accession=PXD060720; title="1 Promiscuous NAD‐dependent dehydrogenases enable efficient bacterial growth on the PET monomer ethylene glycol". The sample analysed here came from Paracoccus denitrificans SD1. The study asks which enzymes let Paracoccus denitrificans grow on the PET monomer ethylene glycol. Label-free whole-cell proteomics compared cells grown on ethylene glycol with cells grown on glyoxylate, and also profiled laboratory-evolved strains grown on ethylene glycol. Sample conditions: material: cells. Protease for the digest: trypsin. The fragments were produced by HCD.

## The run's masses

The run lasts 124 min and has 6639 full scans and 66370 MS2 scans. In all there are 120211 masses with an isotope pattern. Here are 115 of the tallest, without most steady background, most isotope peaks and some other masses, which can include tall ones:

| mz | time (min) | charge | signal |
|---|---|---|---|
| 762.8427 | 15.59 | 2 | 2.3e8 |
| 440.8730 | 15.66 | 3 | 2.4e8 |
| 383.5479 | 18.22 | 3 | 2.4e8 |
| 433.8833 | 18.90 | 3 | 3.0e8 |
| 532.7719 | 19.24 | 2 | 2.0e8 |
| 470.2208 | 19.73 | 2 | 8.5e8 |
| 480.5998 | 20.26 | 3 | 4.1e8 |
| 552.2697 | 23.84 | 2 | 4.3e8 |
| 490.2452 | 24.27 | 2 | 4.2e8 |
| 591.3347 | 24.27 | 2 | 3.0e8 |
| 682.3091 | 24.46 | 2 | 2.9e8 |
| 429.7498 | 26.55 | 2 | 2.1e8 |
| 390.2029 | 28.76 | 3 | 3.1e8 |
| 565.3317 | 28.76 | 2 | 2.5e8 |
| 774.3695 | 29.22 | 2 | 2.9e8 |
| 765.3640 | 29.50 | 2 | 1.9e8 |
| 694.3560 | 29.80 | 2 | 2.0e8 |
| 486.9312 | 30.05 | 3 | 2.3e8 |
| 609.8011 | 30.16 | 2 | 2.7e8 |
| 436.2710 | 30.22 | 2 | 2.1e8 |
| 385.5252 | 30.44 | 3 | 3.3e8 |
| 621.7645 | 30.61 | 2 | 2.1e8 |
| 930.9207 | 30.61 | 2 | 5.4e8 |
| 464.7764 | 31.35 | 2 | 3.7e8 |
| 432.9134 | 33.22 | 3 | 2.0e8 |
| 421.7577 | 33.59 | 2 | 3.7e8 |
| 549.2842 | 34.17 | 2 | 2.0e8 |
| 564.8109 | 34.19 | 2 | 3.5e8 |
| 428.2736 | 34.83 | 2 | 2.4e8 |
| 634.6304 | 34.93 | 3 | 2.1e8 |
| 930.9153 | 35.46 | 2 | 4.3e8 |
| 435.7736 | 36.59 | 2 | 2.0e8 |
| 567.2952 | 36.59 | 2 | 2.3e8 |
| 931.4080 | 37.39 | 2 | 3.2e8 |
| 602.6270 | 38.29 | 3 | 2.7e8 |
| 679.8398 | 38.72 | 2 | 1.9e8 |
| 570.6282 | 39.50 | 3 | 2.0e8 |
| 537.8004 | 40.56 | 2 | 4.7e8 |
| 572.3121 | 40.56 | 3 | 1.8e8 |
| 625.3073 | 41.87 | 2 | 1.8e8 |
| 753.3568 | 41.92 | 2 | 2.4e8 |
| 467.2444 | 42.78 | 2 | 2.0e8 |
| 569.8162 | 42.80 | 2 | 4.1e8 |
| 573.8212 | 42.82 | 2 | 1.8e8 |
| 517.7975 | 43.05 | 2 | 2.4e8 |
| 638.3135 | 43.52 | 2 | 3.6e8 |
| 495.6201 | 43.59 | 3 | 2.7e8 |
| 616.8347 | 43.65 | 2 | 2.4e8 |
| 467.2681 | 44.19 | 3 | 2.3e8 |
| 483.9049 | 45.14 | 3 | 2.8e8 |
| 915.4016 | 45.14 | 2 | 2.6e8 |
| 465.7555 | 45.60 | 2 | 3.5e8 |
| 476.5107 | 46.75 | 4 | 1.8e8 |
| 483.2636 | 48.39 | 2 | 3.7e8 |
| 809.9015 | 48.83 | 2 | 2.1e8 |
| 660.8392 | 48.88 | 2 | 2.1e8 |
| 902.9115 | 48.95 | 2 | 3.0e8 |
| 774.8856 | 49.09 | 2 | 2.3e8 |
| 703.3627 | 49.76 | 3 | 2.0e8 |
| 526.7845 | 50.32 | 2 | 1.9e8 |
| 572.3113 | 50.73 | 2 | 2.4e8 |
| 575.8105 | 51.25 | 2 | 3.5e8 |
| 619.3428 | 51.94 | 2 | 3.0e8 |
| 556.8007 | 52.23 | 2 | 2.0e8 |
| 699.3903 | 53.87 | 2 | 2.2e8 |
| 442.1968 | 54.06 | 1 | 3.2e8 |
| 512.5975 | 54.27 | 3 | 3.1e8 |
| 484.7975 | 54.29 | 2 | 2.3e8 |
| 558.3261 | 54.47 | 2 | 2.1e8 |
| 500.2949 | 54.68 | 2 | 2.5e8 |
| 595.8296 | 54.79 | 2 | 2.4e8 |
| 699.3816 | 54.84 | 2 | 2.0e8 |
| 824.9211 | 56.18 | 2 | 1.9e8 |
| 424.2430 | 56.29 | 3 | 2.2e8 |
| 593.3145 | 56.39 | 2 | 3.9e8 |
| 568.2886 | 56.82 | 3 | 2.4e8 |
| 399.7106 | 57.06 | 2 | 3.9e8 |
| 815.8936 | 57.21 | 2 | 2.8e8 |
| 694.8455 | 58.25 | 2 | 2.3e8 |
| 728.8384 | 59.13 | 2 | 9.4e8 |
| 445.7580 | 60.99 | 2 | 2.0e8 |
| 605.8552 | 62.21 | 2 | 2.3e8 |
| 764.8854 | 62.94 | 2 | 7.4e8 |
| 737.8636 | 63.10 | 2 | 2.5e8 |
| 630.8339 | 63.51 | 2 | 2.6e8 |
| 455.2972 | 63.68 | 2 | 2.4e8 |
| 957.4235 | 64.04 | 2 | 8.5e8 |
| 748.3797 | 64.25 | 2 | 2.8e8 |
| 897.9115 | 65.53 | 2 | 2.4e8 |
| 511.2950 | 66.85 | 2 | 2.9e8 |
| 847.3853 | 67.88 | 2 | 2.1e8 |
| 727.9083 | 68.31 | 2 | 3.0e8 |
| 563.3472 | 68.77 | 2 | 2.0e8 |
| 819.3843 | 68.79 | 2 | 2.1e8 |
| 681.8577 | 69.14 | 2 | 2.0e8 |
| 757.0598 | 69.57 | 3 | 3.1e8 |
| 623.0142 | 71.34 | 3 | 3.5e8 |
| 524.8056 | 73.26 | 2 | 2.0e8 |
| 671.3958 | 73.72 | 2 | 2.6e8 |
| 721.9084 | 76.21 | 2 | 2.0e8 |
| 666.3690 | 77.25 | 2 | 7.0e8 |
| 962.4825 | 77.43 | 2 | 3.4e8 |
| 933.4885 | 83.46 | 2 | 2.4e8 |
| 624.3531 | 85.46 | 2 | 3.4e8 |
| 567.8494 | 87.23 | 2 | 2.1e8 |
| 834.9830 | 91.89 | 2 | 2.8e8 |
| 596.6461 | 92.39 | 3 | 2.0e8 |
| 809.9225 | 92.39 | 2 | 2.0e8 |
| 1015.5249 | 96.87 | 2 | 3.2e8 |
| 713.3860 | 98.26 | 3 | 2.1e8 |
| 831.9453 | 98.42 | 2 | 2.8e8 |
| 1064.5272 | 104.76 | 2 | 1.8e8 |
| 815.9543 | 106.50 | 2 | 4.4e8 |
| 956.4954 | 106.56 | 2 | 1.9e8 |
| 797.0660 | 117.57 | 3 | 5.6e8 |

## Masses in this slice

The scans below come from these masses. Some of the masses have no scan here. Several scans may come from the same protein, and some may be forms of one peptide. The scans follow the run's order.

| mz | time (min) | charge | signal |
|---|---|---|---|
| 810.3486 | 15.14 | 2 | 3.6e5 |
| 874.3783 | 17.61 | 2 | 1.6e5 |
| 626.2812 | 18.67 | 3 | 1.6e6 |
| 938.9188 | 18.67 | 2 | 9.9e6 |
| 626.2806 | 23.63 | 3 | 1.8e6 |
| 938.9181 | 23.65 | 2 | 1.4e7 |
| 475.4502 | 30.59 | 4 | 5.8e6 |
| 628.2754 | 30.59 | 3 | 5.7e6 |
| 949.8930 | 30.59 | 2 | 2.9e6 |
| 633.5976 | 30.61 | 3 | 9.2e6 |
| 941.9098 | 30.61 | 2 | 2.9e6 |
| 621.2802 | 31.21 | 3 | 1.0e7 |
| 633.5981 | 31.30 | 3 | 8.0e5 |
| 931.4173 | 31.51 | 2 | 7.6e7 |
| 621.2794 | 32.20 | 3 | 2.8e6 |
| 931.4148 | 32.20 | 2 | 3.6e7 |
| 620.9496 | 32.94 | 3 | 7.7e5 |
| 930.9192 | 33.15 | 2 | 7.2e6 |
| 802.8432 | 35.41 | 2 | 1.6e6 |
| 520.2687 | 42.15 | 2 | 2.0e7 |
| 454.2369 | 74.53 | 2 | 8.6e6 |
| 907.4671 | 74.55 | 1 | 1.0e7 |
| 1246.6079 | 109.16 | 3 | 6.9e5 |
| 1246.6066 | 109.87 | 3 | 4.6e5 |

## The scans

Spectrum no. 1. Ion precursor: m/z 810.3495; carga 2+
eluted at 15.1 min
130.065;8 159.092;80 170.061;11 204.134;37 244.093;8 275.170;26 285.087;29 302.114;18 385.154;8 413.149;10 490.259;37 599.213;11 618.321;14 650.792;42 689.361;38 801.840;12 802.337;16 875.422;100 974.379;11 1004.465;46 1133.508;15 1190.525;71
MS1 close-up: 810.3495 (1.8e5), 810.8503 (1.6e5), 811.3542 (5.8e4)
Explained peaks:
204.13,y2 +GK
275.17,y3 +A
490.26,y5 +TN
618.32,y6 +Q
689.36,y7 +A
875.42,y9 +GE
1004.47,y10 +E
1133.51,y11 +E
1190.53,y12 +G
302.11,b2 +WD
650.79,y13-H2O^2
413.15,b3-NH3
599.21,b5-NH3
801.84,precursor-NH3^2
244.09,internal DQ
159.09,imm. W
802.34,precursor-NH3^2 iso1
Top candidate: WDQGEEGEAQTNAGK
Assignment confidence: 99%

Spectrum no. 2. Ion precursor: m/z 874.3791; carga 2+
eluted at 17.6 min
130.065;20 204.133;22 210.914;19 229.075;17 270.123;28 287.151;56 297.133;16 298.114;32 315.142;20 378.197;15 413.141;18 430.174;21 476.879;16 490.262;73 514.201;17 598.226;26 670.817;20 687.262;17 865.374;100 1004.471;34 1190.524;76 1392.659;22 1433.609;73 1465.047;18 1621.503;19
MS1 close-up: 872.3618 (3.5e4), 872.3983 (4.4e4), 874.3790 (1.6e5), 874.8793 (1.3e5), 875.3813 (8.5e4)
Against scan 1, this peptide measures about 128.06 Da heavier. Shared peaks include that scan's y2, y5, y10 and y12. Shifted by that mass: that scan's b2 to 430.17 (b3 here).
Explained peaks:
204.13,y2 +GK
490.26,y5 +TNA
1004.47,y10
1190.52,y12 +GE
1433.61,y14 +DQ
315.14,b2 +QW
430.17,b3 +D
297.13,b2-H2O
298.11,b2-NH3
413.14,b3-NH3
598.23,b5-NH3
287.15,a2
865.37,precursor-H2O^2
Top candidate: QWDQGEEGEAQTNAGK
Assignment confidence: 90%

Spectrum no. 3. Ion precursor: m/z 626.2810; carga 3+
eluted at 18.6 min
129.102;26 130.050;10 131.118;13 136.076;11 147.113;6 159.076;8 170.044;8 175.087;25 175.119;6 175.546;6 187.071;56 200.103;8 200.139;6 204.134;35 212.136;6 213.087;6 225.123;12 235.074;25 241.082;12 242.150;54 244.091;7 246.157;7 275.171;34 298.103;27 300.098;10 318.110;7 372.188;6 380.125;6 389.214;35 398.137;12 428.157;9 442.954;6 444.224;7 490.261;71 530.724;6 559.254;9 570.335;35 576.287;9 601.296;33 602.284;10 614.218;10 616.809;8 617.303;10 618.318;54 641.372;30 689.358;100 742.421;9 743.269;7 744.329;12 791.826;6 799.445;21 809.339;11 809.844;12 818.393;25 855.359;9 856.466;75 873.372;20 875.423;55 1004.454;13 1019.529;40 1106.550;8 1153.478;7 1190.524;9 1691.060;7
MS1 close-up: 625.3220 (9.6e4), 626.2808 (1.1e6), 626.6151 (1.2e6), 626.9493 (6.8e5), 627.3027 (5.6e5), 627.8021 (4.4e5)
Against scan 2, the neutral mass is about 129.08 Da heavier. Recurring here: that scan's y2, y5, y10 and y12. Moved by the same mass: that scan's b2 to 444.22 (b3 here), b3 to 559.25 (b4 here).
Explained peaks:
147.11,y1 +K
204.13,y2 +G
275.17,y3 +A
389.21,y4 +N
490.26,y5 +T
618.32,y6 +Q
689.36,y7 +A
818.39,y8 +E
875.42,y9 +G
1004.45,y10 +E
1190.52,y12 +GE
242.15,b2 +LQ
444.22,b3 +W(+15.99)
559.25,b4 +D
744.33,b6 +QG
873.37,b7 +E
129.10,y1-H2O
372.19,y4-NH3
601.30,y6-NH3
809.34,y15-H2O^2
225.12,b2-NH3
855.36,b7-H2O
159.08,internal GE-CO
187.07,internal GE
200.10,internal AQ
244.09,internal DQ
318.11,internal W(+15.99)D
809.84,y15-H2O^2 iso1
Top candidate: LQW(+15.99)DQGEEGEAQTNAGK
Assignment confidence: 90%

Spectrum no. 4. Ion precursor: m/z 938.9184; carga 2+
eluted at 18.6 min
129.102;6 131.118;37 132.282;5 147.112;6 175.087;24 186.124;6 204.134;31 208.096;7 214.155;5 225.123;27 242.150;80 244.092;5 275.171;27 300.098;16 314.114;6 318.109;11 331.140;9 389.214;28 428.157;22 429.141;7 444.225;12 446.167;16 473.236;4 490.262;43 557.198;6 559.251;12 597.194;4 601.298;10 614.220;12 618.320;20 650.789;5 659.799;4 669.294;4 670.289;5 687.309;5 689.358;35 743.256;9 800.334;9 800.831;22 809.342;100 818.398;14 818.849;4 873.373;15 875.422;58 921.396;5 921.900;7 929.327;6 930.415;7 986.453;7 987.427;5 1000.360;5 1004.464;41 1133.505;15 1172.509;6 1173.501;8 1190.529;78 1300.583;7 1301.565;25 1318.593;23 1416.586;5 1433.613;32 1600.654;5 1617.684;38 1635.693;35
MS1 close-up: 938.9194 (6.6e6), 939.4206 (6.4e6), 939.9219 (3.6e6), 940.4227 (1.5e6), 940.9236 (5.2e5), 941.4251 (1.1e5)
The same neutral mass as scan 3, in a different charge state and at about the same time. Recurring here: that scan's y4, y5, y6, y7, y8, y9, y10 and y12.
Explained peaks:
147.11,y1 +K
204.13,y2 +G
275.17,y3 +A
389.21,y4 +N
490.26,y5 +T
618.32,y6 +Q
689.36,y7 +A
818.40,y8 +E
875.42,y9 +G
1004.46,y10 +E
1133.51,y11 +E
1190.53,y12 +G
1318.59,y13 +Q
659.80,y13^2
1433.61,y14 +D
1635.69,y15 +W(+15.99)
242.15,b2 +LQ
444.23,b3 +W(+15.99)
559.25,b4 +D
687.31,b5 +Q
873.37,b7 +GE
129.10,y1-H2O
186.12,y2-H2O
473.24,y5-NH3
601.30,y6-NH3
986.45,y10-H2O
1172.51,y12-H2O
1173.50,y12-NH3
1300.58,y13-H2O
1301.57,y13-NH3
650.79,y13-H2O^2
1416.59,y14-NH3
1617.68,y15-H2O
809.34,y15-H2O^2
225.12,b2-NH3
669.29,b5-H2O
670.29,b5-NH3
214.16,a2
244.09,internal DQ
318.11,internal W(+15.99)D
331.14,internal QW(+15.99)
446.17,internal QW(+15.99)D
Top candidate: LQW(+15.99)DQGEEGEAQTNAGK
Assignment confidence: 90%

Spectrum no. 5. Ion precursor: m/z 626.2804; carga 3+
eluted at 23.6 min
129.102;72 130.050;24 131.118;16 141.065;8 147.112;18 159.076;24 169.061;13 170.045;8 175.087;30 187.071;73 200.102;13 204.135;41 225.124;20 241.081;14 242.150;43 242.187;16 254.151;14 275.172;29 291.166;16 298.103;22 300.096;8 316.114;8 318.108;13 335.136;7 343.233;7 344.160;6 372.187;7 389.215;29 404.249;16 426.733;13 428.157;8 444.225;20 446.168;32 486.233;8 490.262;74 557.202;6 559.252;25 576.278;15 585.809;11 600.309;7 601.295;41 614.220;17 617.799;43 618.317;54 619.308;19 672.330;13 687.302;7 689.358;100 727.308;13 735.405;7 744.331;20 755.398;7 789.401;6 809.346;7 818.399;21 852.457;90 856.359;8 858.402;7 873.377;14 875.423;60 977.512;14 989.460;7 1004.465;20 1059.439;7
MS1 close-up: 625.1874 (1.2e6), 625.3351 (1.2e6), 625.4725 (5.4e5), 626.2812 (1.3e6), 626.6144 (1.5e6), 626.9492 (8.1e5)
The same precursor as scan 3, but 5 min later. Recurring here: scan 3's y3, y4, y5, y6, y7, y8, y9 and y10.
Explained peaks:
147.11,y1 +K
204.14,y2 +G
275.17,y3 +A
389.22,y4 +N
490.26,y5 +T
618.32,y6 +Q
689.36,y7 +A
818.40,y8 +E
875.42,y9 +G
1004.47,y10 +E
242.15,b2 +LQ
444.23,b3 +W(+15.99)
559.25,b4 +D
744.33,b6 +QG
873.38,b7 +E
1059.44,b9 +EG
129.10,y1-H2O
372.19,y4-NH3
600.31,y6-H2O
601.30,y6-NH3
672.33,y7-NH3
858.40,y9-NH3
809.35,y15-H2O^2
225.12,b2-NH3
727.31,b6-NH3
159.08,internal GE-CO
169.06,internal GE-H2O
187.07,internal GE
200.10,internal AQ
298.10,internal GEE-H2O
316.11,internal GEE
318.11,internal W(+15.99)D
344.16,internal QTN
446.17,internal QW(+15.99)D
Top candidate: LQW(+15.99)DQGEEGEAQTNAGK
Assignment confidence: 90%

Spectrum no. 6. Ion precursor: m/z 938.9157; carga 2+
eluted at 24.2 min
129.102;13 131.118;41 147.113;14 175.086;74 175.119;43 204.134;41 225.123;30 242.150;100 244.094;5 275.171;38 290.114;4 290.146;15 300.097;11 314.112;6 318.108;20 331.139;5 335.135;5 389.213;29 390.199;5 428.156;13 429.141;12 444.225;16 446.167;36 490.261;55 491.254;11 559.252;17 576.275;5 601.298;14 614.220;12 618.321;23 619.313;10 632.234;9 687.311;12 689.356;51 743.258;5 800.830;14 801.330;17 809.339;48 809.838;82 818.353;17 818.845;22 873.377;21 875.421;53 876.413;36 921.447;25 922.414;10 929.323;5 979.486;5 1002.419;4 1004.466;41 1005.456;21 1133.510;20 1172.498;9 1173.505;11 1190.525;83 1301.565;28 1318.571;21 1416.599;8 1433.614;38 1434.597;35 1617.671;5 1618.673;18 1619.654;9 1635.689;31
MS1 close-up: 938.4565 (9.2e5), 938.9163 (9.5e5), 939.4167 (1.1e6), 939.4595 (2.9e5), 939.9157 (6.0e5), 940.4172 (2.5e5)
The same neutral mass as scan 5, in a different charge state. Recurring here: scan 5's y2, y3, y4, y5, y6, y7, y9 and y10.
Explained peaks:
147.11,y1 +K
204.13,y2 +G
275.17,y3 +A
389.21,y4 +N
490.26,y5 +T
618.32,y6 +Q
689.36,y7 +A
875.42,y9 +GE
1004.47,y10 +E
1133.51,y11 +E
1190.53,y12 +G
1433.61,y14 +DQ
1635.69,y15 +W(+15.99)
818.35,y15^2
242.15,b2 +LQ
444.23,b3 +W(+15.99)
559.25,b4 +D
687.31,b5 +Q
873.38,b7 +GE
1002.42,b8 +E
129.10,y1-H2O
601.30,y6-NH3
1173.51,y12-NH3
1301.57,y13-NH3
1416.60,y14-NH3
1617.67,y15-H2O
1618.67,y15-NH3
809.34,y15-H2O^2
809.84,y15-NH3^2
225.12,b2-NH3
244.09,internal DQ
290.11,internal W(+15.99)D-CO
318.11,internal W(+15.99)D
331.14,internal QW(+15.99)
446.17,internal QW(+15.99)D
Top candidate: LQW(+15.99)DQGEEGEAQTNAGK
Assignment confidence: 90%

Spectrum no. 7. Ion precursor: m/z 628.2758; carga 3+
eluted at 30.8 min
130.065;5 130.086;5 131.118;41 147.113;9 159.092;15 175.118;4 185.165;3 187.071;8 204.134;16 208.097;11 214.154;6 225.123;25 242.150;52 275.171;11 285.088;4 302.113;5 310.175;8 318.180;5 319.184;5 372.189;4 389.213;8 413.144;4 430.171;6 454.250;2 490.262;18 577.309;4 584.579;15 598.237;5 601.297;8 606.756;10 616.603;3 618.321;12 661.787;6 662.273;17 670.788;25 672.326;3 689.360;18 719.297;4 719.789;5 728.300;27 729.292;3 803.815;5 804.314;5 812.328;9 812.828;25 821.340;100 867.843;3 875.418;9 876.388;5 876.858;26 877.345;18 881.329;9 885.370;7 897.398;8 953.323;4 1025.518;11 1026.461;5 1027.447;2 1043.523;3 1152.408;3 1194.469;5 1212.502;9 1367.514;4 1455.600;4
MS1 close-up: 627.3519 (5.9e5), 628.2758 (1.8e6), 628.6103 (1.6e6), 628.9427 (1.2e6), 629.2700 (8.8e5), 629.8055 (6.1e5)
Compared with scan 4, the neutral mass is about 5.98 Da heavier. Shared peaks include that scan's y1, y2, y3, y4, y5, y6, y7 and y9.
Explained peaks:
147.11,y1 +K
204.13,y2 +G
275.17,y3 +A
389.21,y4 +N
490.26,y5 +T
618.32,y6 +Q
689.36,y7 +A
875.42,y9 +GE
1212.50,y12 +GEE(+21.98)
606.76,y12^2
670.79,y13^2 +Q
1455.60,y14 +D
728.30,y14^2
821.34,y15^2 +W
885.37,y16^2 +Q
242.15,b2 +LQ
1194.47,b10
130.09,y1-NH3
372.19,y4-NH3
601.30,y6-NH3
672.33,y7-NH3
661.79,y13-H2O^2
662.27,y13-NH3^2
719.30,y14-H2O^2
719.79,y14-NH3^2
812.33,y15-H2O^2
812.83,y15-NH3^2
876.86,y16-NH3^2
225.12,b2-NH3
214.15,a2
187.07,internal GE
302.11,internal WD
430.17,internal QWD
159.09,imm. W
Top candidate: LQWDQGEEGEAQTNAGK and a sodium ion in place of a proton (+21.982 Da), position not fixed by the fragments
Assignment confidence: 90%

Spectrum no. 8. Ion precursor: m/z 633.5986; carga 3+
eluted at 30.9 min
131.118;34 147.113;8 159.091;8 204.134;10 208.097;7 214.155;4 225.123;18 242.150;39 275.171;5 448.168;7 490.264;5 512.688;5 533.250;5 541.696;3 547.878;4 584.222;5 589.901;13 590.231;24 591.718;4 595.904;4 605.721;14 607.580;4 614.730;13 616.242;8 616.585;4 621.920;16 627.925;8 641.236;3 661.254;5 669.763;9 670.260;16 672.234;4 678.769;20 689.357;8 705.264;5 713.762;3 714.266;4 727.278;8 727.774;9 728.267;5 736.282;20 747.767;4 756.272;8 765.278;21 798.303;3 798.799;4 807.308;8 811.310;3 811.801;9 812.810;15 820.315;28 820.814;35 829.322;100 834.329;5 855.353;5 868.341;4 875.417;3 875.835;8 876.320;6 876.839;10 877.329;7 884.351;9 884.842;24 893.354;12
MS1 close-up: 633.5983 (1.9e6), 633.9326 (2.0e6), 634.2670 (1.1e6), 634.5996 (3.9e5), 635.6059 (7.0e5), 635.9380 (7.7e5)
Compared with scan 7, this peptide measures about 15.97 Da heavier. Shared peaks include that scan's b2, y1, y2, y3, y5, y7 and y9. Moved by the same mass, divided by the ion's charge: that scan's y13^2 to 678.77, y14^2 to 736.28, y15^2 to 829.32, y16^2 to 893.35.
Explained peaks:
147.11,y1 +K
204.13,y2 +G
275.17,y3 +A
490.26,y5 +TN
689.36,y7 +AQ
875.42,y9 +GE
678.77,y13^2
736.28,y14^2 +D
829.32,y15^2 +W
893.35,y16^2 +Q
595.90,y16^3
242.15,b2 +LQ
669.76,y13-H2O^2
670.26,y13-NH3^2
727.28,y14-H2O^2
727.77,y14-NH3^2
820.32,y15-H2O^2
820.81,y15-NH3^2
884.35,y16-H2O^2
884.84,y16-NH3^2
225.12,b2-NH3
214.16,a2
627.93,precursor-NH3^3
159.09,imm. W
Top candidate: LQWDQGEEGEAQTNAGK, carrying a calcium ion in place of two protons (+37.947 Da) at an undetermined site
Assignment confidence: 90%

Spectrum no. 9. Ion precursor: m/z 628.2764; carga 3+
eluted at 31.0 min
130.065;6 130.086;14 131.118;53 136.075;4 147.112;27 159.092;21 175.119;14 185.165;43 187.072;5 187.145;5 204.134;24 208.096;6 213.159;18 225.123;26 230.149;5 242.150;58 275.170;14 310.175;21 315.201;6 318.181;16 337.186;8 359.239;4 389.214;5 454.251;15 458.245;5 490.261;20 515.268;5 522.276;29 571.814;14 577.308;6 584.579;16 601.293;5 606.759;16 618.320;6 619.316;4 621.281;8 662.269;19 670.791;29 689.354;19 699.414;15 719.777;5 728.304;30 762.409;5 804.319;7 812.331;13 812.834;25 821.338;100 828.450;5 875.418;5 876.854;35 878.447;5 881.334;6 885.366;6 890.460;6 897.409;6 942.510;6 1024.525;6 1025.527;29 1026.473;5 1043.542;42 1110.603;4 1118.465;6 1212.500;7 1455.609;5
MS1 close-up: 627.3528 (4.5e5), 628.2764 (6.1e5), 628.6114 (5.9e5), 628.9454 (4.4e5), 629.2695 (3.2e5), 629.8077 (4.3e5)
The same precursor as scan 7 and at about the same time. A modification may sit on another residue here, which would move the fragments between the two sites. Recurring here: that scan's y7, y12, y12^2, y13^2, y14, y14^2, y15^2 and y16^2.
Explained peaks:
147.11,y1 +K
204.13,y2 +G
275.17,y3 +A
389.21,y4 +N
490.26,y5 +T
618.32,y6 +Q
689.35,y7 +A
897.41,y9 +GE(+21.98)
1212.50,y12 +GEE
606.76,y12^2
670.79,y13^2 +Q
1455.61,y14 +D
728.30,y14^2
821.34,y15^2 +W
885.37,y16^2 +Q
242.15,b2 +LQ
130.09,y1-NH3
601.29,y6-NH3
662.27,y13-NH3^2
719.78,y14-NH3^2
812.33,y15-H2O^2
812.83,y15-NH3^2
876.85,y16-NH3^2
225.12,b2-NH3
187.07,internal GE
159.09,imm. W
Top candidate: LQWDQGEEGEAQTNAGK plus a sodium ion in place of a proton (+21.982 Da), site not determined
Assignment confidence: 90%

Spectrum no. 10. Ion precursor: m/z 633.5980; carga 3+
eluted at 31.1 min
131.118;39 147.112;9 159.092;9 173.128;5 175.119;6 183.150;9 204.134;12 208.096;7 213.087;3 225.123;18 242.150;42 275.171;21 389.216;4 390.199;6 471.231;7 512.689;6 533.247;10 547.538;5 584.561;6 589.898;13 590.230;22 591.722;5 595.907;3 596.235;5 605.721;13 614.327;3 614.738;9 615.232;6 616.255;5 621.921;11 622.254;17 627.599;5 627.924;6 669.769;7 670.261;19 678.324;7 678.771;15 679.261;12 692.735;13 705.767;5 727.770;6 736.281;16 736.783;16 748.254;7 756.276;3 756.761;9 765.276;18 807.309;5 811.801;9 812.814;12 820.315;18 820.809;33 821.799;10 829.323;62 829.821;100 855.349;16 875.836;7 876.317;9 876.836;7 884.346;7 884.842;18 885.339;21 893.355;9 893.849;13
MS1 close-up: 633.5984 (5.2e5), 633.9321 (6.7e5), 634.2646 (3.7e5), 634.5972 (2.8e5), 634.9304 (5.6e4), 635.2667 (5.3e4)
Same precursor as scan 8 and at about the same time. A modification may sit on another residue here, which would move the fragments between the two sites. Shared peaks include that scan's y1, y2, y3, y13^2, y14^2, y15^2, y16^2 and y16^3.
Explained peaks:
147.11,y1 +K
204.13,y2 +G
275.17,y3 +A
389.22,y4 +N
614.74,y12^2
678.77,y13^2 +Q
736.28,y14^2 +D
829.32,y15^2 +W
893.36,y16^2 +Q
595.91,y16^3
242.15,b2 +LQ
669.77,y13-H2O^2
670.26,y13-NH3^2
727.77,y14-NH3^2
820.32,y15-H2O^2
820.81,y15-NH3^2
884.35,y16-H2O^2
884.84,y16-NH3^2
225.12,b2-NH3
627.60,precursor-H2O^3
627.92,precursor-NH3^3
159.09,imm. W
596.24,y16^3 iso1
736.78,y14^2 iso1
829.82,y15^2 iso1
885.34,y16-NH3^2 iso1
893.85,y16^2 iso1
Top candidate: LQWDQGEEGEAQTNAGK + a calcium ion in place of two protons (+37.947 Da) (site open)
Assignment confidence: 90%

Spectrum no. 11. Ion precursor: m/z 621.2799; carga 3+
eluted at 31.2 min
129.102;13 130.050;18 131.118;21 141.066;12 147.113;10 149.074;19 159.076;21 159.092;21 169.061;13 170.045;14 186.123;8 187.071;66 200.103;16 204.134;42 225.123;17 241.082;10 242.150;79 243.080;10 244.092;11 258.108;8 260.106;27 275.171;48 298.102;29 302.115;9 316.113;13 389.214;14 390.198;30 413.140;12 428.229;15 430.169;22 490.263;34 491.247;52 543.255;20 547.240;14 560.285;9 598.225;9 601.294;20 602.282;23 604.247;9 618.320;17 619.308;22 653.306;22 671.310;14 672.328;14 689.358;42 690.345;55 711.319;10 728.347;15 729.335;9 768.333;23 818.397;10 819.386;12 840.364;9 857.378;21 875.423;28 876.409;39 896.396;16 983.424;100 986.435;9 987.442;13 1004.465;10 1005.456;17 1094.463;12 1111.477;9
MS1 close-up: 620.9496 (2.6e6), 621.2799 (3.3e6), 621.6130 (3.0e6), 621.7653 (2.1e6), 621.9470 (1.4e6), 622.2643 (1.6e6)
Against scan 6, this peptide measures about 15.00 Da lighter. Recurring here: scan 6's b2, y1, y2 and y3.
Explained peaks:
147.11,y1 +K
204.13,y2 +G
275.17,y3 +A
390.20,y4 +N(+0.98)
491.25,y5 +T
619.31,y6 +Q
690.35,y7 +A
819.39,y8 +E
876.41,y9 +G
1005.46,y10 +E
242.15,b2 +LQ
428.23,b3 +W
543.26,b4 +D
671.31,b5 +Q
728.35,b6 +G
857.38,b7 +E
986.44,b8 +E
129.10,y1-H2O
186.12,y2-H2O
601.29,y6-H2O
602.28,y6-NH3
672.33,y7-H2O
987.44,y10-H2O
225.12,b2-NH3
653.31,b5-H2O
711.32,b6-NH3
840.36,b7-NH3
159.08,internal GE-CO
169.06,internal GE-H2O
187.07,internal GE
200.10,internal AQ
244.09,internal DQ
258.11,internal GEA
298.10,internal GEE-H2O
302.12,internal WD
316.11,internal GEE
430.17,internal QWD
159.09,imm. W
Top candidate: LQWDQGEEGEAQTN(+0.98)AGK
Assignment confidence: 95%

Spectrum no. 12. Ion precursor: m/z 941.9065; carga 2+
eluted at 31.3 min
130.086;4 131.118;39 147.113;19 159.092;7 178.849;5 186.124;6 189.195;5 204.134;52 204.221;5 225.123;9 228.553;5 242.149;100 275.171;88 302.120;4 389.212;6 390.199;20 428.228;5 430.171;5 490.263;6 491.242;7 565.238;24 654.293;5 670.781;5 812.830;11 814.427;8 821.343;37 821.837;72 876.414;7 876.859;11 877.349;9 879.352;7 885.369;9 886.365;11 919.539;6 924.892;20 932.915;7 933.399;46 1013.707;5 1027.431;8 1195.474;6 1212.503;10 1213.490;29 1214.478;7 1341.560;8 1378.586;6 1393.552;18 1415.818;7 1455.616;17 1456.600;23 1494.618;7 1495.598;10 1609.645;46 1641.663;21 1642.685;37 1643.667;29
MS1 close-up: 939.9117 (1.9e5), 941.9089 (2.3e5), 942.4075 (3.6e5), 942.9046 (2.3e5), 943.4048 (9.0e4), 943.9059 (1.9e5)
Same neutral mass as scan 7, in a different charge state and at about the same time. A modification may sit on another residue here, which would move the fragments between the two sites. Shared peaks include scan 7's y3, y4, y5, y12, y13^2, y14, y15^2 and y16^2.
Explained peaks:
147.11,y1 +K
204.13,y2 +G
275.17,y3 +A
389.21,y4 +N
490.26,y5 +T
1212.50,y12
670.78,y13^2 +Q
1455.62,y14 +D
1641.66,y15 +W
821.34,y15^2
885.37,y16^2 +Q
242.15,b2 +LQ
428.23,b3 +W
879.35,b7
1393.55,b12
1494.62,b13 +T
130.09,y1-NH3
186.12,y2-H2O
1195.47,y12-NH3
812.83,y15-NH3^2
876.86,y16-NH3^2
225.12,b2-NH3
654.29,b5-NH3
932.92,precursor-H2O^2
933.40,precursor-NH3^2
430.17,internal QWD
159.09,imm. W
821.84,y15^2 iso1
Top candidate: LQWDQGEEGEAQTNAGK + a sodium ion in place of a proton (+21.982 Da) (site open)
Assignment confidence: 90%

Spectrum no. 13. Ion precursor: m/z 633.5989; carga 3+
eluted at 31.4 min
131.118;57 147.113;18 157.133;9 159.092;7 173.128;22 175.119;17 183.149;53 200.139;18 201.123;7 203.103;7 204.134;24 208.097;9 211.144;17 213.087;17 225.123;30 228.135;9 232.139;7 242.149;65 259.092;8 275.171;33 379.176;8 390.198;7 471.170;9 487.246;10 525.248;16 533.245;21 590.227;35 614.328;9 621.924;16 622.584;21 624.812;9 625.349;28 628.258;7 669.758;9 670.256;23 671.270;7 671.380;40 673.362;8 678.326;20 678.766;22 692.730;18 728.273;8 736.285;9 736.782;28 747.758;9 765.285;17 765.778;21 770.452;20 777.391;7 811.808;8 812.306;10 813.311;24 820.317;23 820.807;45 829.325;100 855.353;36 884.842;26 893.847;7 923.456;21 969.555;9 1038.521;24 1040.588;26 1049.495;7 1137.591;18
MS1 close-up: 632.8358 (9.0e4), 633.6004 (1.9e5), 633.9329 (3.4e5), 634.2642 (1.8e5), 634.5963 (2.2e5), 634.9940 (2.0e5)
Explained peaks:
147.11,y1 +K
204.13,y2 +G
275.17,y3 +A
678.77,y13^2
736.29,y14^2 +D
829.33,y15^2 +W
242.15,b2 +LQ
670.26,y13-NH3^2
820.32,y15-H2O^2
820.81,y15-NH3^2
884.84,y16-NH3^2
225.12,b2-NH3
525.25,b4-H2O
159.09,imm. W
Top candidate: LQWDQGEEGEAQTNAGK plus a calcium ion in place of two protons (+37.947 Da), site not determined
Assignment confidence: 40%

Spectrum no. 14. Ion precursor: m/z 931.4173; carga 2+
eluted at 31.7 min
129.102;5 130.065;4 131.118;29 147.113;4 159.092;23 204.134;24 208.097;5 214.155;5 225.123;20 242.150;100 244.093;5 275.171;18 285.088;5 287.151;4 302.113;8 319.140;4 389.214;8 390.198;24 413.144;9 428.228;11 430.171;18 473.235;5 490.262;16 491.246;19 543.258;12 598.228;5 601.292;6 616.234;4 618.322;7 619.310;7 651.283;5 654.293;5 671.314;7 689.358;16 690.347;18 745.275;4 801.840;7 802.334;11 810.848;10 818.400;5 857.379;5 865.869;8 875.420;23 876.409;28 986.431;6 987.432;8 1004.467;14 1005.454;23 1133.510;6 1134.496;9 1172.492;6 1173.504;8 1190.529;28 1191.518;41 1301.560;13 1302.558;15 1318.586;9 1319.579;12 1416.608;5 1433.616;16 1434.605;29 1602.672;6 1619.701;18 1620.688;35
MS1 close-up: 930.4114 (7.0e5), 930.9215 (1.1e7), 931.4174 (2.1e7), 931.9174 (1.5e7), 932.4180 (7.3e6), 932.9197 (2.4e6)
The same neutral mass as scan 11, in a different charge state. The peaks in common include scan 11's y2, y3, y4, y5, y6, y7, y9 and y10.
Explained peaks:
147.11,y1 +K
204.13,y2 +G
275.17,y3 +A
390.20,y4 +N(+0.98)
491.25,y5 +T
619.31,y6 +Q
690.35,y7 +A
876.41,y9 +GE
1005.45,y10 +E
1134.50,y11 +E
1191.52,y12 +G
1319.58,y13 +Q
1434.61,y14 +D
1620.69,y15 +W
810.85,y15^2
242.15,b2 +LQ
428.23,b3 +W
543.26,b4 +D
671.31,b5 +Q
857.38,b7 +GE
986.43,b8 +E
1172.49,b10 +GE
129.10,y1-H2O
473.24,y5-H2O
601.29,y6-H2O
987.43,y10-H2O
1173.50,y12-H2O
1301.56,y13-H2O
1302.56,y13-NH3
651.28,y13-H2O^2
1416.61,y14-H2O
1602.67,y15-H2O
801.84,y15-H2O^2
802.33,y15-NH3^2
865.87,y16-H2O^2
225.12,b2-NH3
654.29,b5-NH3
214.16,a2
244.09,internal DQ
302.11,internal WD
430.17,internal QWD
159.09,imm. W
Top candidate: LQWDQGEEGEAQTN(+0.98)AGK
Assignment confidence: 85%

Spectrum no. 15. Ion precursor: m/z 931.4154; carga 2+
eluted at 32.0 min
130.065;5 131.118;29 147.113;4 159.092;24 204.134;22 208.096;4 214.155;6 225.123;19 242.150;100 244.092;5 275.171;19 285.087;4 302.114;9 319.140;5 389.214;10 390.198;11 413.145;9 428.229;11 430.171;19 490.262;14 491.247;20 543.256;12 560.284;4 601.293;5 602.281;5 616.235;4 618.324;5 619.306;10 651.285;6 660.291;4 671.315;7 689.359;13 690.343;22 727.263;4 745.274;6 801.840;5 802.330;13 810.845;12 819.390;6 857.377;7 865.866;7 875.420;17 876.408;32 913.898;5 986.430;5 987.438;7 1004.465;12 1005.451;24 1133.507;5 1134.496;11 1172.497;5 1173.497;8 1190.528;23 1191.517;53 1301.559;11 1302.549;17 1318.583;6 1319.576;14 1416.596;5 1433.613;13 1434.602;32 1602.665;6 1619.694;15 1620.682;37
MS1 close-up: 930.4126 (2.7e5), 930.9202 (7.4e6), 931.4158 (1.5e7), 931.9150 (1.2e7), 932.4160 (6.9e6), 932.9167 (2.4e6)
Same neutral mass as scan 11, at another charge. The peaks in common include scan 11's y3, y4, y5, y6, y7, y8, y9 and y10.
Explained peaks:
147.11,y1 +K
204.13,y2 +G
275.17,y3 +A
390.20,y4 +N(+0.98)
491.25,y5 +T
619.31,y6 +Q
690.34,y7 +A
819.39,y8 +E
876.41,y9 +G
1005.45,y10 +E
1134.50,y11 +E
1191.52,y12 +G
1319.58,y13 +Q
660.29,y13^2
1434.60,y14 +D
1620.68,y15 +W
810.85,y15^2
242.15,b2 +LQ
428.23,b3 +W
543.26,b4 +D
671.32,b5 +Q
857.38,b7 +GE
986.43,b8 +E
1172.50,b10 +GE
601.29,y6-H2O
602.28,y6-NH3
987.44,y10-H2O
1173.50,y12-H2O
1301.56,y13-H2O
1302.55,y13-NH3
651.29,y13-H2O^2
1416.60,y14-H2O
1602.67,y15-H2O
801.84,y15-H2O^2
802.33,y15-NH3^2
865.87,y16-H2O^2
225.12,b2-NH3
214.16,a2
244.09,internal DQ
302.11,internal WD
430.17,internal QWD
159.09,imm. W
Top candidate: LQWDQGEEGEAQTN(+0.98)AGK
Assignment confidence: 95%

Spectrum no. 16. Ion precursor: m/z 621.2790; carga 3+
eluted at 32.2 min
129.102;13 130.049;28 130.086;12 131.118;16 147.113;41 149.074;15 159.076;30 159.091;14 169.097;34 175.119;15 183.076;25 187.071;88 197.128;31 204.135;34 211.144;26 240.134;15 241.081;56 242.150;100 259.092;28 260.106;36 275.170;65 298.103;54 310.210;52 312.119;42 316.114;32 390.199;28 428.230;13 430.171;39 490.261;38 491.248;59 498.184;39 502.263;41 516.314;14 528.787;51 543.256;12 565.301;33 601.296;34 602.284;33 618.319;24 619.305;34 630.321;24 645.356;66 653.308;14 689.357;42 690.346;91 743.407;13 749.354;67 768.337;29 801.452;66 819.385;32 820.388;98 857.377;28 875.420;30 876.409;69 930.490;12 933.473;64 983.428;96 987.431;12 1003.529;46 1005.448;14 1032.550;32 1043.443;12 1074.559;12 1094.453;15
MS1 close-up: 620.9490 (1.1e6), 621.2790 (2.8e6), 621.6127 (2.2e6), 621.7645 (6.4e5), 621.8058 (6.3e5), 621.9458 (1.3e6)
The same neutral mass as scan 15, in a different charge state and at about the same time. The peaks in common include scan 15's y3, y4, y5, y6, y7, y8, y9 and y10.
Explained peaks:
147.11,y1 +K
204.14,y2 +G
275.17,y3 +A
390.20,y4 +N(+0.98)
491.25,y5 +T
619.31,y6 +Q
690.35,y7 +A
819.39,y8 +E
876.41,y9 +G
1005.45,y10 +E
242.15,b2 +LQ
428.23,b3 +W
543.26,b4 +D
857.38,b7 +QGE
1043.44,b9 +EG
129.10,y1-H2O
130.09,y1-NH3
601.30,y6-H2O
602.28,y6-NH3
987.43,y10-H2O
653.31,b5-H2O
298.10,internal GEE-H2O
316.11,internal GEE
430.17,internal QWD
159.09,imm. W
Top candidate: LQWDQGEEGEAQTN(+0.98)AGK
Assignment confidence: 99%

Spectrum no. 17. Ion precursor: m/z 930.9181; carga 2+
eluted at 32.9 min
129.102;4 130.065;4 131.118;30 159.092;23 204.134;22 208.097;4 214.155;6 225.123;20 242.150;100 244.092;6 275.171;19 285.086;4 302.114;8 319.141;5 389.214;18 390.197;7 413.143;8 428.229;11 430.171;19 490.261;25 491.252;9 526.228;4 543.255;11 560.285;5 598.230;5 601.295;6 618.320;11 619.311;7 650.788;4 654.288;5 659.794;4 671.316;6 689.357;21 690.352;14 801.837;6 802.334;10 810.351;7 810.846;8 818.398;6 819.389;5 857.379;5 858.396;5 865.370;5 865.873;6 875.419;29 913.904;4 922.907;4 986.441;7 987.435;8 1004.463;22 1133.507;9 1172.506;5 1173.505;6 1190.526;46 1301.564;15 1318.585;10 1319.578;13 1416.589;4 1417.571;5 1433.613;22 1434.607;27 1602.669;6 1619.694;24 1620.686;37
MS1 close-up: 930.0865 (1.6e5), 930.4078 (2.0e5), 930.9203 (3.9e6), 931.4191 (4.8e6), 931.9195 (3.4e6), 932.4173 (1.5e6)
Against scan 16, the neutral mass is about 0.99 Da lighter. The peaks in common include that scan's b2, b3, b4, b7, y2 and y3. Shifted by that mass: that scan's y4 to 389.21, y5 to 490.26, y6 to 618.32, y7 to 689.36, y8 to 818.40.
Explained peaks:
204.13,y2 +GK
275.17,y3 +A
389.21,y4 +N
490.26,y5 +T
618.32,y6 +Q
689.36,y7 +A
818.40,y8 +E
875.42,y9 +G
1004.46,y10 +E
1133.51,y11 +E
1190.53,y12 +G
1318.59,y13 +Q
659.79,y13^2
1433.61,y14 +D
1619.69,y15 +W
810.35,y15^2
242.15,b2 +LQ
428.23,b3 +W
543.26,b4 +D
671.32,b5 +Q
857.38,b7 +GE
129.10,y1-H2O
601.30,y6-NH3
858.40,y9-NH3
987.44,y10-NH3
1173.51,y12-NH3
1301.56,y13-NH3
650.79,y13-H2O^2
1416.59,y14-NH3
1602.67,y15-NH3
801.84,y15-NH3^2
865.37,y16-H2O^2
865.87,y16-NH3^2
225.12,b2-NH3
526.23,b4-NH3
654.29,b5-NH3
214.16,a2
244.09,internal DQ
302.11,internal WD
430.17,internal QWD
159.09,imm. W
802.33,y15-NH3^2 iso1
810.85,y15^2 iso1
1319.58,y13 iso1
1434.61,y14 iso1
1620.69,y15 iso1
Top candidate: LQWDQGEEGEAQTNAGK
Assignment confidence: 99%

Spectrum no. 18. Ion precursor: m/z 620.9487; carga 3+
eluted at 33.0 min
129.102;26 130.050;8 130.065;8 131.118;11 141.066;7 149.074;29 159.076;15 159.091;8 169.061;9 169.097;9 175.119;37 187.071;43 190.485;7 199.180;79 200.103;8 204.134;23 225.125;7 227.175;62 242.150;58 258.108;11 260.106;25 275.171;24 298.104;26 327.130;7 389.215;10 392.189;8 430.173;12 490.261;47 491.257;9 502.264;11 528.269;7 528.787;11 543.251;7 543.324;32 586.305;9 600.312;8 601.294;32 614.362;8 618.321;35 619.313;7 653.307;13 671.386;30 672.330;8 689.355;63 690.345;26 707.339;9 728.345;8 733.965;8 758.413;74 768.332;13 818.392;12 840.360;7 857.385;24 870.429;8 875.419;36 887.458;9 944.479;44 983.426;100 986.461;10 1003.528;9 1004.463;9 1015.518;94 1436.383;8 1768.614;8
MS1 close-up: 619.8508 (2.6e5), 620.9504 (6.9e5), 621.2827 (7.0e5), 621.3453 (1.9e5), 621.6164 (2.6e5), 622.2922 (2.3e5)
Same neutral mass as scan 17, in a different charge state and at about the same time. The peaks in common include that scan's y3, y4, y5, y6, y7, y8, y9 and y10.
Explained peaks:
204.13,y2 +GK
275.17,y3 +A
389.22,y4 +N
490.26,y5 +T
618.32,y6 +Q
689.36,y7 +A
818.39,y8 +E
875.42,y9 +G
1004.46,y10 +E
242.15,b2 +LQ
543.25,b4 +WD
728.35,b6 +QG
857.39,b7 +E
129.10,y1-H2O
600.31,y6-H2O
601.29,y6-NH3
672.33,y7-NH3
986.46,y10-H2O
225.13,b2-NH3
653.31,b5-H2O
840.36,b7-NH3
258.11,internal GEA
430.17,internal QWD
159.09,imm. W
Top candidate: LQWDQGEEGEAQTNAGK
Assignment confidence: 99%
Probable second peptide in the scan: LLAGESGAGPITR (2+), giving y1 175.12, b2 227.18, y5 543.32, y6 614.36, y7 671.39, y8 758.41, y9 887.46, y10 944.48, y11 1015.52

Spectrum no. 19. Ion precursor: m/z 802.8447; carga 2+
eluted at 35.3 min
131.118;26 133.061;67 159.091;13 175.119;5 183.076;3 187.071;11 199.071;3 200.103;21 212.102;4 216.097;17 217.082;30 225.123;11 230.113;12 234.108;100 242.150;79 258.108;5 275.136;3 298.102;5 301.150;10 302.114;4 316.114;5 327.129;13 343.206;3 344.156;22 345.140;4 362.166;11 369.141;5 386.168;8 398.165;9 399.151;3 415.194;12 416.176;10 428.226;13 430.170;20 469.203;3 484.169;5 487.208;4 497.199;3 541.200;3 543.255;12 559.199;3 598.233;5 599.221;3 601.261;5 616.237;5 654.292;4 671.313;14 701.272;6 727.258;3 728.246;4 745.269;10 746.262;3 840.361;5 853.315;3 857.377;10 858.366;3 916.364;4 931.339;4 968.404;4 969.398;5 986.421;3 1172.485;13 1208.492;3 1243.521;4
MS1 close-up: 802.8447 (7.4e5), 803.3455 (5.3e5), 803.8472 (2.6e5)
Compared with scan 17, the neutral mass is about 256.15 Da lighter. The peaks in common include that scan's b2, b3, b4, b5 and b7. Shifted by that mass: that scan's y5 to 234.11 (y2 here), y6 to 362.17 (y3 here).
Explained peaks:
133.06,y1 +N
234.11,y2 +T
362.17,y3 +Q
242.15,b2 +LQ
428.23,b3 +W
543.26,b4 +D
671.31,b5 +Q
857.38,b7 +GE
986.42,b8 +E
1172.49,b10 +GE
1243.52,b11 +A
216.10,y2-H2O
217.08,y2-NH3
344.16,y3-H2O
345.14,y3-NH3
415.19,y4-H2O
416.18,y4-NH3
601.26,y6-H2O
916.36,y9-H2O
225.12,b2-NH3
654.29,b5-NH3
968.40,b8-H2O
969.40,b8-NH3
187.07,internal GE
200.10,internal AQ
212.10,internal QT-H2O
230.11,internal QT
258.11,internal GEA
298.10,internal GEE-H2O
301.15,internal AQT
302.11,internal WD
316.11,internal GEE
386.17,internal GEAQ
430.17,internal QWD
159.09,imm. W
Top candidate: LQWDQGEEGEAQTN
Assignment confidence: 99%

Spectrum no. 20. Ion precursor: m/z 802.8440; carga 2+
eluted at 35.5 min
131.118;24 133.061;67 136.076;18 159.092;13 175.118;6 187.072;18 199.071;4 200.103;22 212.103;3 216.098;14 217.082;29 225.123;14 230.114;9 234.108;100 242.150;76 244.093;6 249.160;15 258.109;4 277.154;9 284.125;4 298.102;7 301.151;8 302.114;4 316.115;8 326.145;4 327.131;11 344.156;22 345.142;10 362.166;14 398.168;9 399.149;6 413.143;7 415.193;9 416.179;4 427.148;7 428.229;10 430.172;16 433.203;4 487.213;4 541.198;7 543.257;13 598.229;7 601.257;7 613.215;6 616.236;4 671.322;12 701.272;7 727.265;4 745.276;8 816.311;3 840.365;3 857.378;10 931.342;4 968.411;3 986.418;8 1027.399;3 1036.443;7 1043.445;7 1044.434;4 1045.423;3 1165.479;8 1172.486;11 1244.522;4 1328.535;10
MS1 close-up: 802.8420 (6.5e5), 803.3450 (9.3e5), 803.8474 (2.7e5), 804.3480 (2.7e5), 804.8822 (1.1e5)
The same precursor as scan 19 and at about the same time. Shared peaks include that scan's b4, b5, b7, b8, b10, y1, y2 and y3.
Explained peaks:
133.06,y1 +N
234.11,y2 +T
362.17,y3 +Q
433.20,y4 +A
242.15,b2 +LQ
428.23,b3 +W
543.26,b4 +D
671.32,b5 +Q
857.38,b7 +GE
986.42,b8 +E
1043.45,b9 +G
1172.49,b10 +E
216.10,y2-H2O
217.08,y2-NH3
344.16,y3-H2O
345.14,y3-NH3
415.19,y4-H2O
416.18,y4-NH3
601.26,y6-H2O
1044.43,y10-H2O
225.12,b2-NH3
968.41,b8-H2O
187.07,internal GE
200.10,internal AQ
212.10,internal QT-H2O
230.11,internal QT
244.09,internal DQ
258.11,internal GEA
298.10,internal GEE-H2O
301.15,internal AQT
302.11,internal WD
316.12,internal GEE
430.17,internal QWD
159.09,imm. W
Top candidate: LQWDQGEEGEAQTN
Assignment confidence: 99%

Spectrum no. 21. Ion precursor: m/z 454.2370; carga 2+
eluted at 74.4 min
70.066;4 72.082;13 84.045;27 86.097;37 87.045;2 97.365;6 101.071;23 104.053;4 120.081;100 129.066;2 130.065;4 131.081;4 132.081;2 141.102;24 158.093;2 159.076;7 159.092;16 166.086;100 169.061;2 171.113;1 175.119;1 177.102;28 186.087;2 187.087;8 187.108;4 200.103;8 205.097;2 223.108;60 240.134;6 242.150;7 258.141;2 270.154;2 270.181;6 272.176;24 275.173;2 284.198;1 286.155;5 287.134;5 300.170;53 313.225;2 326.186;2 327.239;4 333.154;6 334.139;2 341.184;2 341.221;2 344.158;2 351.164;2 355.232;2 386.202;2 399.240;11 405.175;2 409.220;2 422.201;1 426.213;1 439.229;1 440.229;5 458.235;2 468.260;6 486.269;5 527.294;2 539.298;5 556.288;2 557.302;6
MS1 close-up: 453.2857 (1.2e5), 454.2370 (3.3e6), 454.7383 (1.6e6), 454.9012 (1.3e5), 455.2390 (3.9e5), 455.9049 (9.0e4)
Explained peaks:
166.09,y1 +F
223.11,y2 +G
351.16,y3 +Q
422.20,y4 +A
300.17,b2 +LW
399.24,b3 +V
486.27,b4 +S
557.30,b5 +A
205.10,y2-H2O
333.15,y3-H2O
334.14,y3-NH3
405.18,y4-NH3
468.26,b4-H2O
539.30,b5-H2O
272.18,a2
131.08,internal SA-CO
158.09,internal QG-CO
159.08,internal SA
186.09,internal QG
187.11,internal VS
200.10,internal AQ
286.16,internal WV
287.13,internal SAQ
344.16,internal SAQG
386.20,internal VSAQ
72.08,imm. V
84.05,imm. Q-NH3
86.10,imm. L/I
101.07,imm. Q
120.08,imm. F
159.09,imm. W
Top candidate: LWVSAQGF
Assignment confidence: 99%

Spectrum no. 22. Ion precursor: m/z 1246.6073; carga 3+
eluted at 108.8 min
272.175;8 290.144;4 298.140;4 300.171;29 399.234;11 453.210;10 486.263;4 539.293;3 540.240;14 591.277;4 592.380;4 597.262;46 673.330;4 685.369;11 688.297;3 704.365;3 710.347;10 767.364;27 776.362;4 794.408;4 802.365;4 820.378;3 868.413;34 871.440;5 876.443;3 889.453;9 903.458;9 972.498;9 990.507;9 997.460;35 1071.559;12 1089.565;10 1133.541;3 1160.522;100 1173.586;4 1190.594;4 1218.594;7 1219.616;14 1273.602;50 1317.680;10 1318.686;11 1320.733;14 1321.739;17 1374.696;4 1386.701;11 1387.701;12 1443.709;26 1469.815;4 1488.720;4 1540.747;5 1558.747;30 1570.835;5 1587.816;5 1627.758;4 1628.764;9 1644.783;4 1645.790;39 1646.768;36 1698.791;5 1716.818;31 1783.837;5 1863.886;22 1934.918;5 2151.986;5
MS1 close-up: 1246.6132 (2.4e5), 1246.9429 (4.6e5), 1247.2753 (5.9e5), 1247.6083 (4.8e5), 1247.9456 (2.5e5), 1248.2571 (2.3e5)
Relative to scan 21, this peptide measures about 2830.34 Da heavier. The peaks in common include that scan's b2, b3 and b4.
Explained peaks:
290.14,y2 +DR
453.21,y3 +Y
540.24,y4 +S
597.26,y5 +G
710.35,y6 +L
767.36,y7 +G
868.41,y8 +T
997.46,y9 +E
1160.52,y10 +Y
1273.60,y11 +I
1386.70,y12 +L
1443.71,y13 +G
1558.75,y14 +N(+0.98)
1645.79,y15 +S
1716.82,y16 +A
1863.89,y17 +F
1934.92,y18 +A
300.17,b2 +LW
399.23,b3 +V
486.26,b4 +S
685.37,b6 +AQ
889.45,b8 +GF
990.51,b9 +T
1089.57,b10 +V
1218.59,b11 +E
1317.68,b12 +V
1374.70,b13 +G
1488.72,b14 +N
1587.82,b15 +V
1540.75,y14-H2O
1627.76,y15-H2O
1628.76,y15-NH3
1698.79,y16-H2O
539.29,b5-H2O
871.44,b8-H2O
972.50,b9-H2O
1071.56,b10-H2O
272.18,a2
1318.69,b12 iso1
1387.70,y12 iso1
Top candidate: LWVSAQGFTVEVGNVDTAFASN(+0.98)GLIYETGLGSYDR
Assignment confidence: 99%

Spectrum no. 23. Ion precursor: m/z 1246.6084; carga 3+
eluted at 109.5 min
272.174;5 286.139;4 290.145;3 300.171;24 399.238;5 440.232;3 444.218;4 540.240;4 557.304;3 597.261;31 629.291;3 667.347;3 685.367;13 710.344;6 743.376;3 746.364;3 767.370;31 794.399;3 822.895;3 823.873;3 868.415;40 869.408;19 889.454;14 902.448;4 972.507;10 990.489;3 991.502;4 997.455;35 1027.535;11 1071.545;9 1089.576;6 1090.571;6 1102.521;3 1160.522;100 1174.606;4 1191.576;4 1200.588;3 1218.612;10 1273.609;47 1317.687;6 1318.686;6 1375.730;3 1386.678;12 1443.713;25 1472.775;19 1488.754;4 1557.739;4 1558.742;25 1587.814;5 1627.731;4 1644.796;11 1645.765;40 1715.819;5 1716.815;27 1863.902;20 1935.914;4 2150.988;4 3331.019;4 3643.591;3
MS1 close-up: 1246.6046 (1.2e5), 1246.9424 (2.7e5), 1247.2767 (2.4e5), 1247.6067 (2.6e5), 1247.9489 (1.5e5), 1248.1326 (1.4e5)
Same precursor as scan 22. The peaks in common include that scan's y10, y11, y12, y13, y14, y15, y16 and y17.
Explained peaks:
290.15,y2 +DR
540.24,y4 +SY
597.26,y5 +G
710.34,y6 +L
767.37,y7 +G
868.42,y8 +T
997.46,y9 +E
1160.52,y10 +Y
1273.61,y11 +I
1386.68,y12 +L
1443.71,y13 +G
1558.74,y14 +N(+0.98)
1645.77,y15 +S
1716.82,y16 +A
1863.90,y17 +F
2150.99,y20 +DTA
300.17,b2 +LW
399.24,b3 +V
557.30,b5 +SA
685.37,b6 +Q
889.45,b8 +GF
990.49,b9 +T
1089.58,b10 +V
1218.61,b11 +E
1317.69,b12 +V
1488.75,b14 +GN
1587.81,b15 +V
1627.73,y15-H2O
667.35,b6-H2O
972.51,b9-H2O
1071.55,b10-H2O
1200.59,b11-H2O
272.17,a2
286.14,internal EVG
1090.57,b10 iso1
1318.69,b12 iso1
Top candidate: LWVSAQGFTVEVGNVDTAFASN(+0.98)GLIYETGLGSYDR
Assignment confidence: 80%
Alternatives: LWVSAQGFTVEVGNVDTAFASNGLIYETGLGSYDR isolated at M+1 (prob. 10%)
Deamidation and a 13C precursor both add about 1 Da.

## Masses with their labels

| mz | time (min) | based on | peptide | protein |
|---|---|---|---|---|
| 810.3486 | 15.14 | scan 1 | WDQGEEGEAQTNAGK | Outer membrane porin (A1B5Q3) |
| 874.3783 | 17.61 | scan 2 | QWDQGEEGEAQTNAGK | Outer membrane porin (A1B5Q3) |
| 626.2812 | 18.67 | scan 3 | LQW(+15.99)DQGEEGEAQTNAGK | Outer membrane porin (A1B5Q3) |
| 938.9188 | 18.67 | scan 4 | LQW(+15.99)DQGEEGEAQTNAGK | Outer membrane porin (A1B5Q3) |
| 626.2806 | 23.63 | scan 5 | LQW(+15.99)DQGEEGEAQTNAGK | Outer membrane porin (A1B5Q3) |
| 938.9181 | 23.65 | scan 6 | LQW(+15.99)DQGEEGEAQTNAGK | Outer membrane porin (A1B5Q3) |
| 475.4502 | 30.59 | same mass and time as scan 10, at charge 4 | LQWDQGEEGEAQTNAGK, carrying a calcium ion in place of two protons (+37.947 Da) at an undetermined site | Outer membrane porin (A1B5Q3) |
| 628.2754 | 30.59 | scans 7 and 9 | LQWDQGEEGEAQTNAGK, carrying a sodium ion in place of a proton (+21.982 Da) at an undetermined site | Outer membrane porin (A1B5Q3) |
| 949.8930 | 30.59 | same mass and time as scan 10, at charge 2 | LQWDQGEEGEAQTNAGK plus a calcium ion in place of two protons (+37.947 Da), site not determined | Outer membrane porin (A1B5Q3) |
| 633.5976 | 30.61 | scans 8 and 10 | LQWDQGEEGEAQTNAGK plus a calcium ion in place of two protons (+37.947 Da), site not determined | Outer membrane porin (A1B5Q3) |
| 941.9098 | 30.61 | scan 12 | LQWDQGEEGEAQTNAGK and a sodium ion in place of a proton (+21.982 Da), position not fixed by the fragments | Outer membrane porin (A1B5Q3) |
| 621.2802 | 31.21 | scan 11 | LQWDQGEEGEAQTN(+0.98)AGK | Outer membrane porin (A1B5Q3) |
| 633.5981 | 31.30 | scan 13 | LQWDQGEEGEAQTNAGK plus a calcium ion in place of two protons (+37.947 Da), site not determined (only a guess) | Outer membrane porin (A1B5Q3), if the peptide is right |
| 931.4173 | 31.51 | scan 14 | LQWDQGEEGEAQTN(+0.98)AGK | Outer membrane porin (A1B5Q3) |
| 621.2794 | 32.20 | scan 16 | LQWDQGEEGEAQTN(+0.98)AGK | Outer membrane porin (A1B5Q3) |
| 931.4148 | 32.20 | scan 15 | LQWDQGEEGEAQTN(+0.98)AGK | Outer membrane porin (A1B5Q3) |
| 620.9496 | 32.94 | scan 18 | LQWDQGEEGEAQTNAGK | Outer membrane porin (A1B5Q3) |
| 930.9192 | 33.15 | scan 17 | LQWDQGEEGEAQTNAGK | Outer membrane porin (A1B5Q3) |
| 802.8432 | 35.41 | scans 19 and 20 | LQWDQGEEGEAQTN | Outer membrane porin (A1B5Q3) |
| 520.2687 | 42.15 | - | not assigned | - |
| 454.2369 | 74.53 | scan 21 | LWVSAQGF | Outer membrane porin (A1B5Q3) |
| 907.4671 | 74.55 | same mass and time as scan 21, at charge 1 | LWVSAQGF | Outer membrane porin (A1B5Q3) |
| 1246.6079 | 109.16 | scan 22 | LWVSAQGFTVEVGNVDTAFASN(+0.98)GLIYETGLGSYDR | Outer membrane porin (A1B5Q3) |
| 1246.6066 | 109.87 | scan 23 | LWVSAQGFTVEVGNVDTAFASN(+0.98)GLIYETGLGSYDR (uncertain) | Outer membrane porin (A1B5Q3) |

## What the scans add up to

- Scans 1, 2, 3, 4, 5, 6, 7, 8, 9, 10, 11, 12, 14, 15, 16, 17, 18, 19, 20, 21, 22 and 23: 6 peptides of Outer membrane porin (Pden_2763, A1B5Q3). These scans cover residues 130-181 of its 373 residues. Scan 13 may belong here too.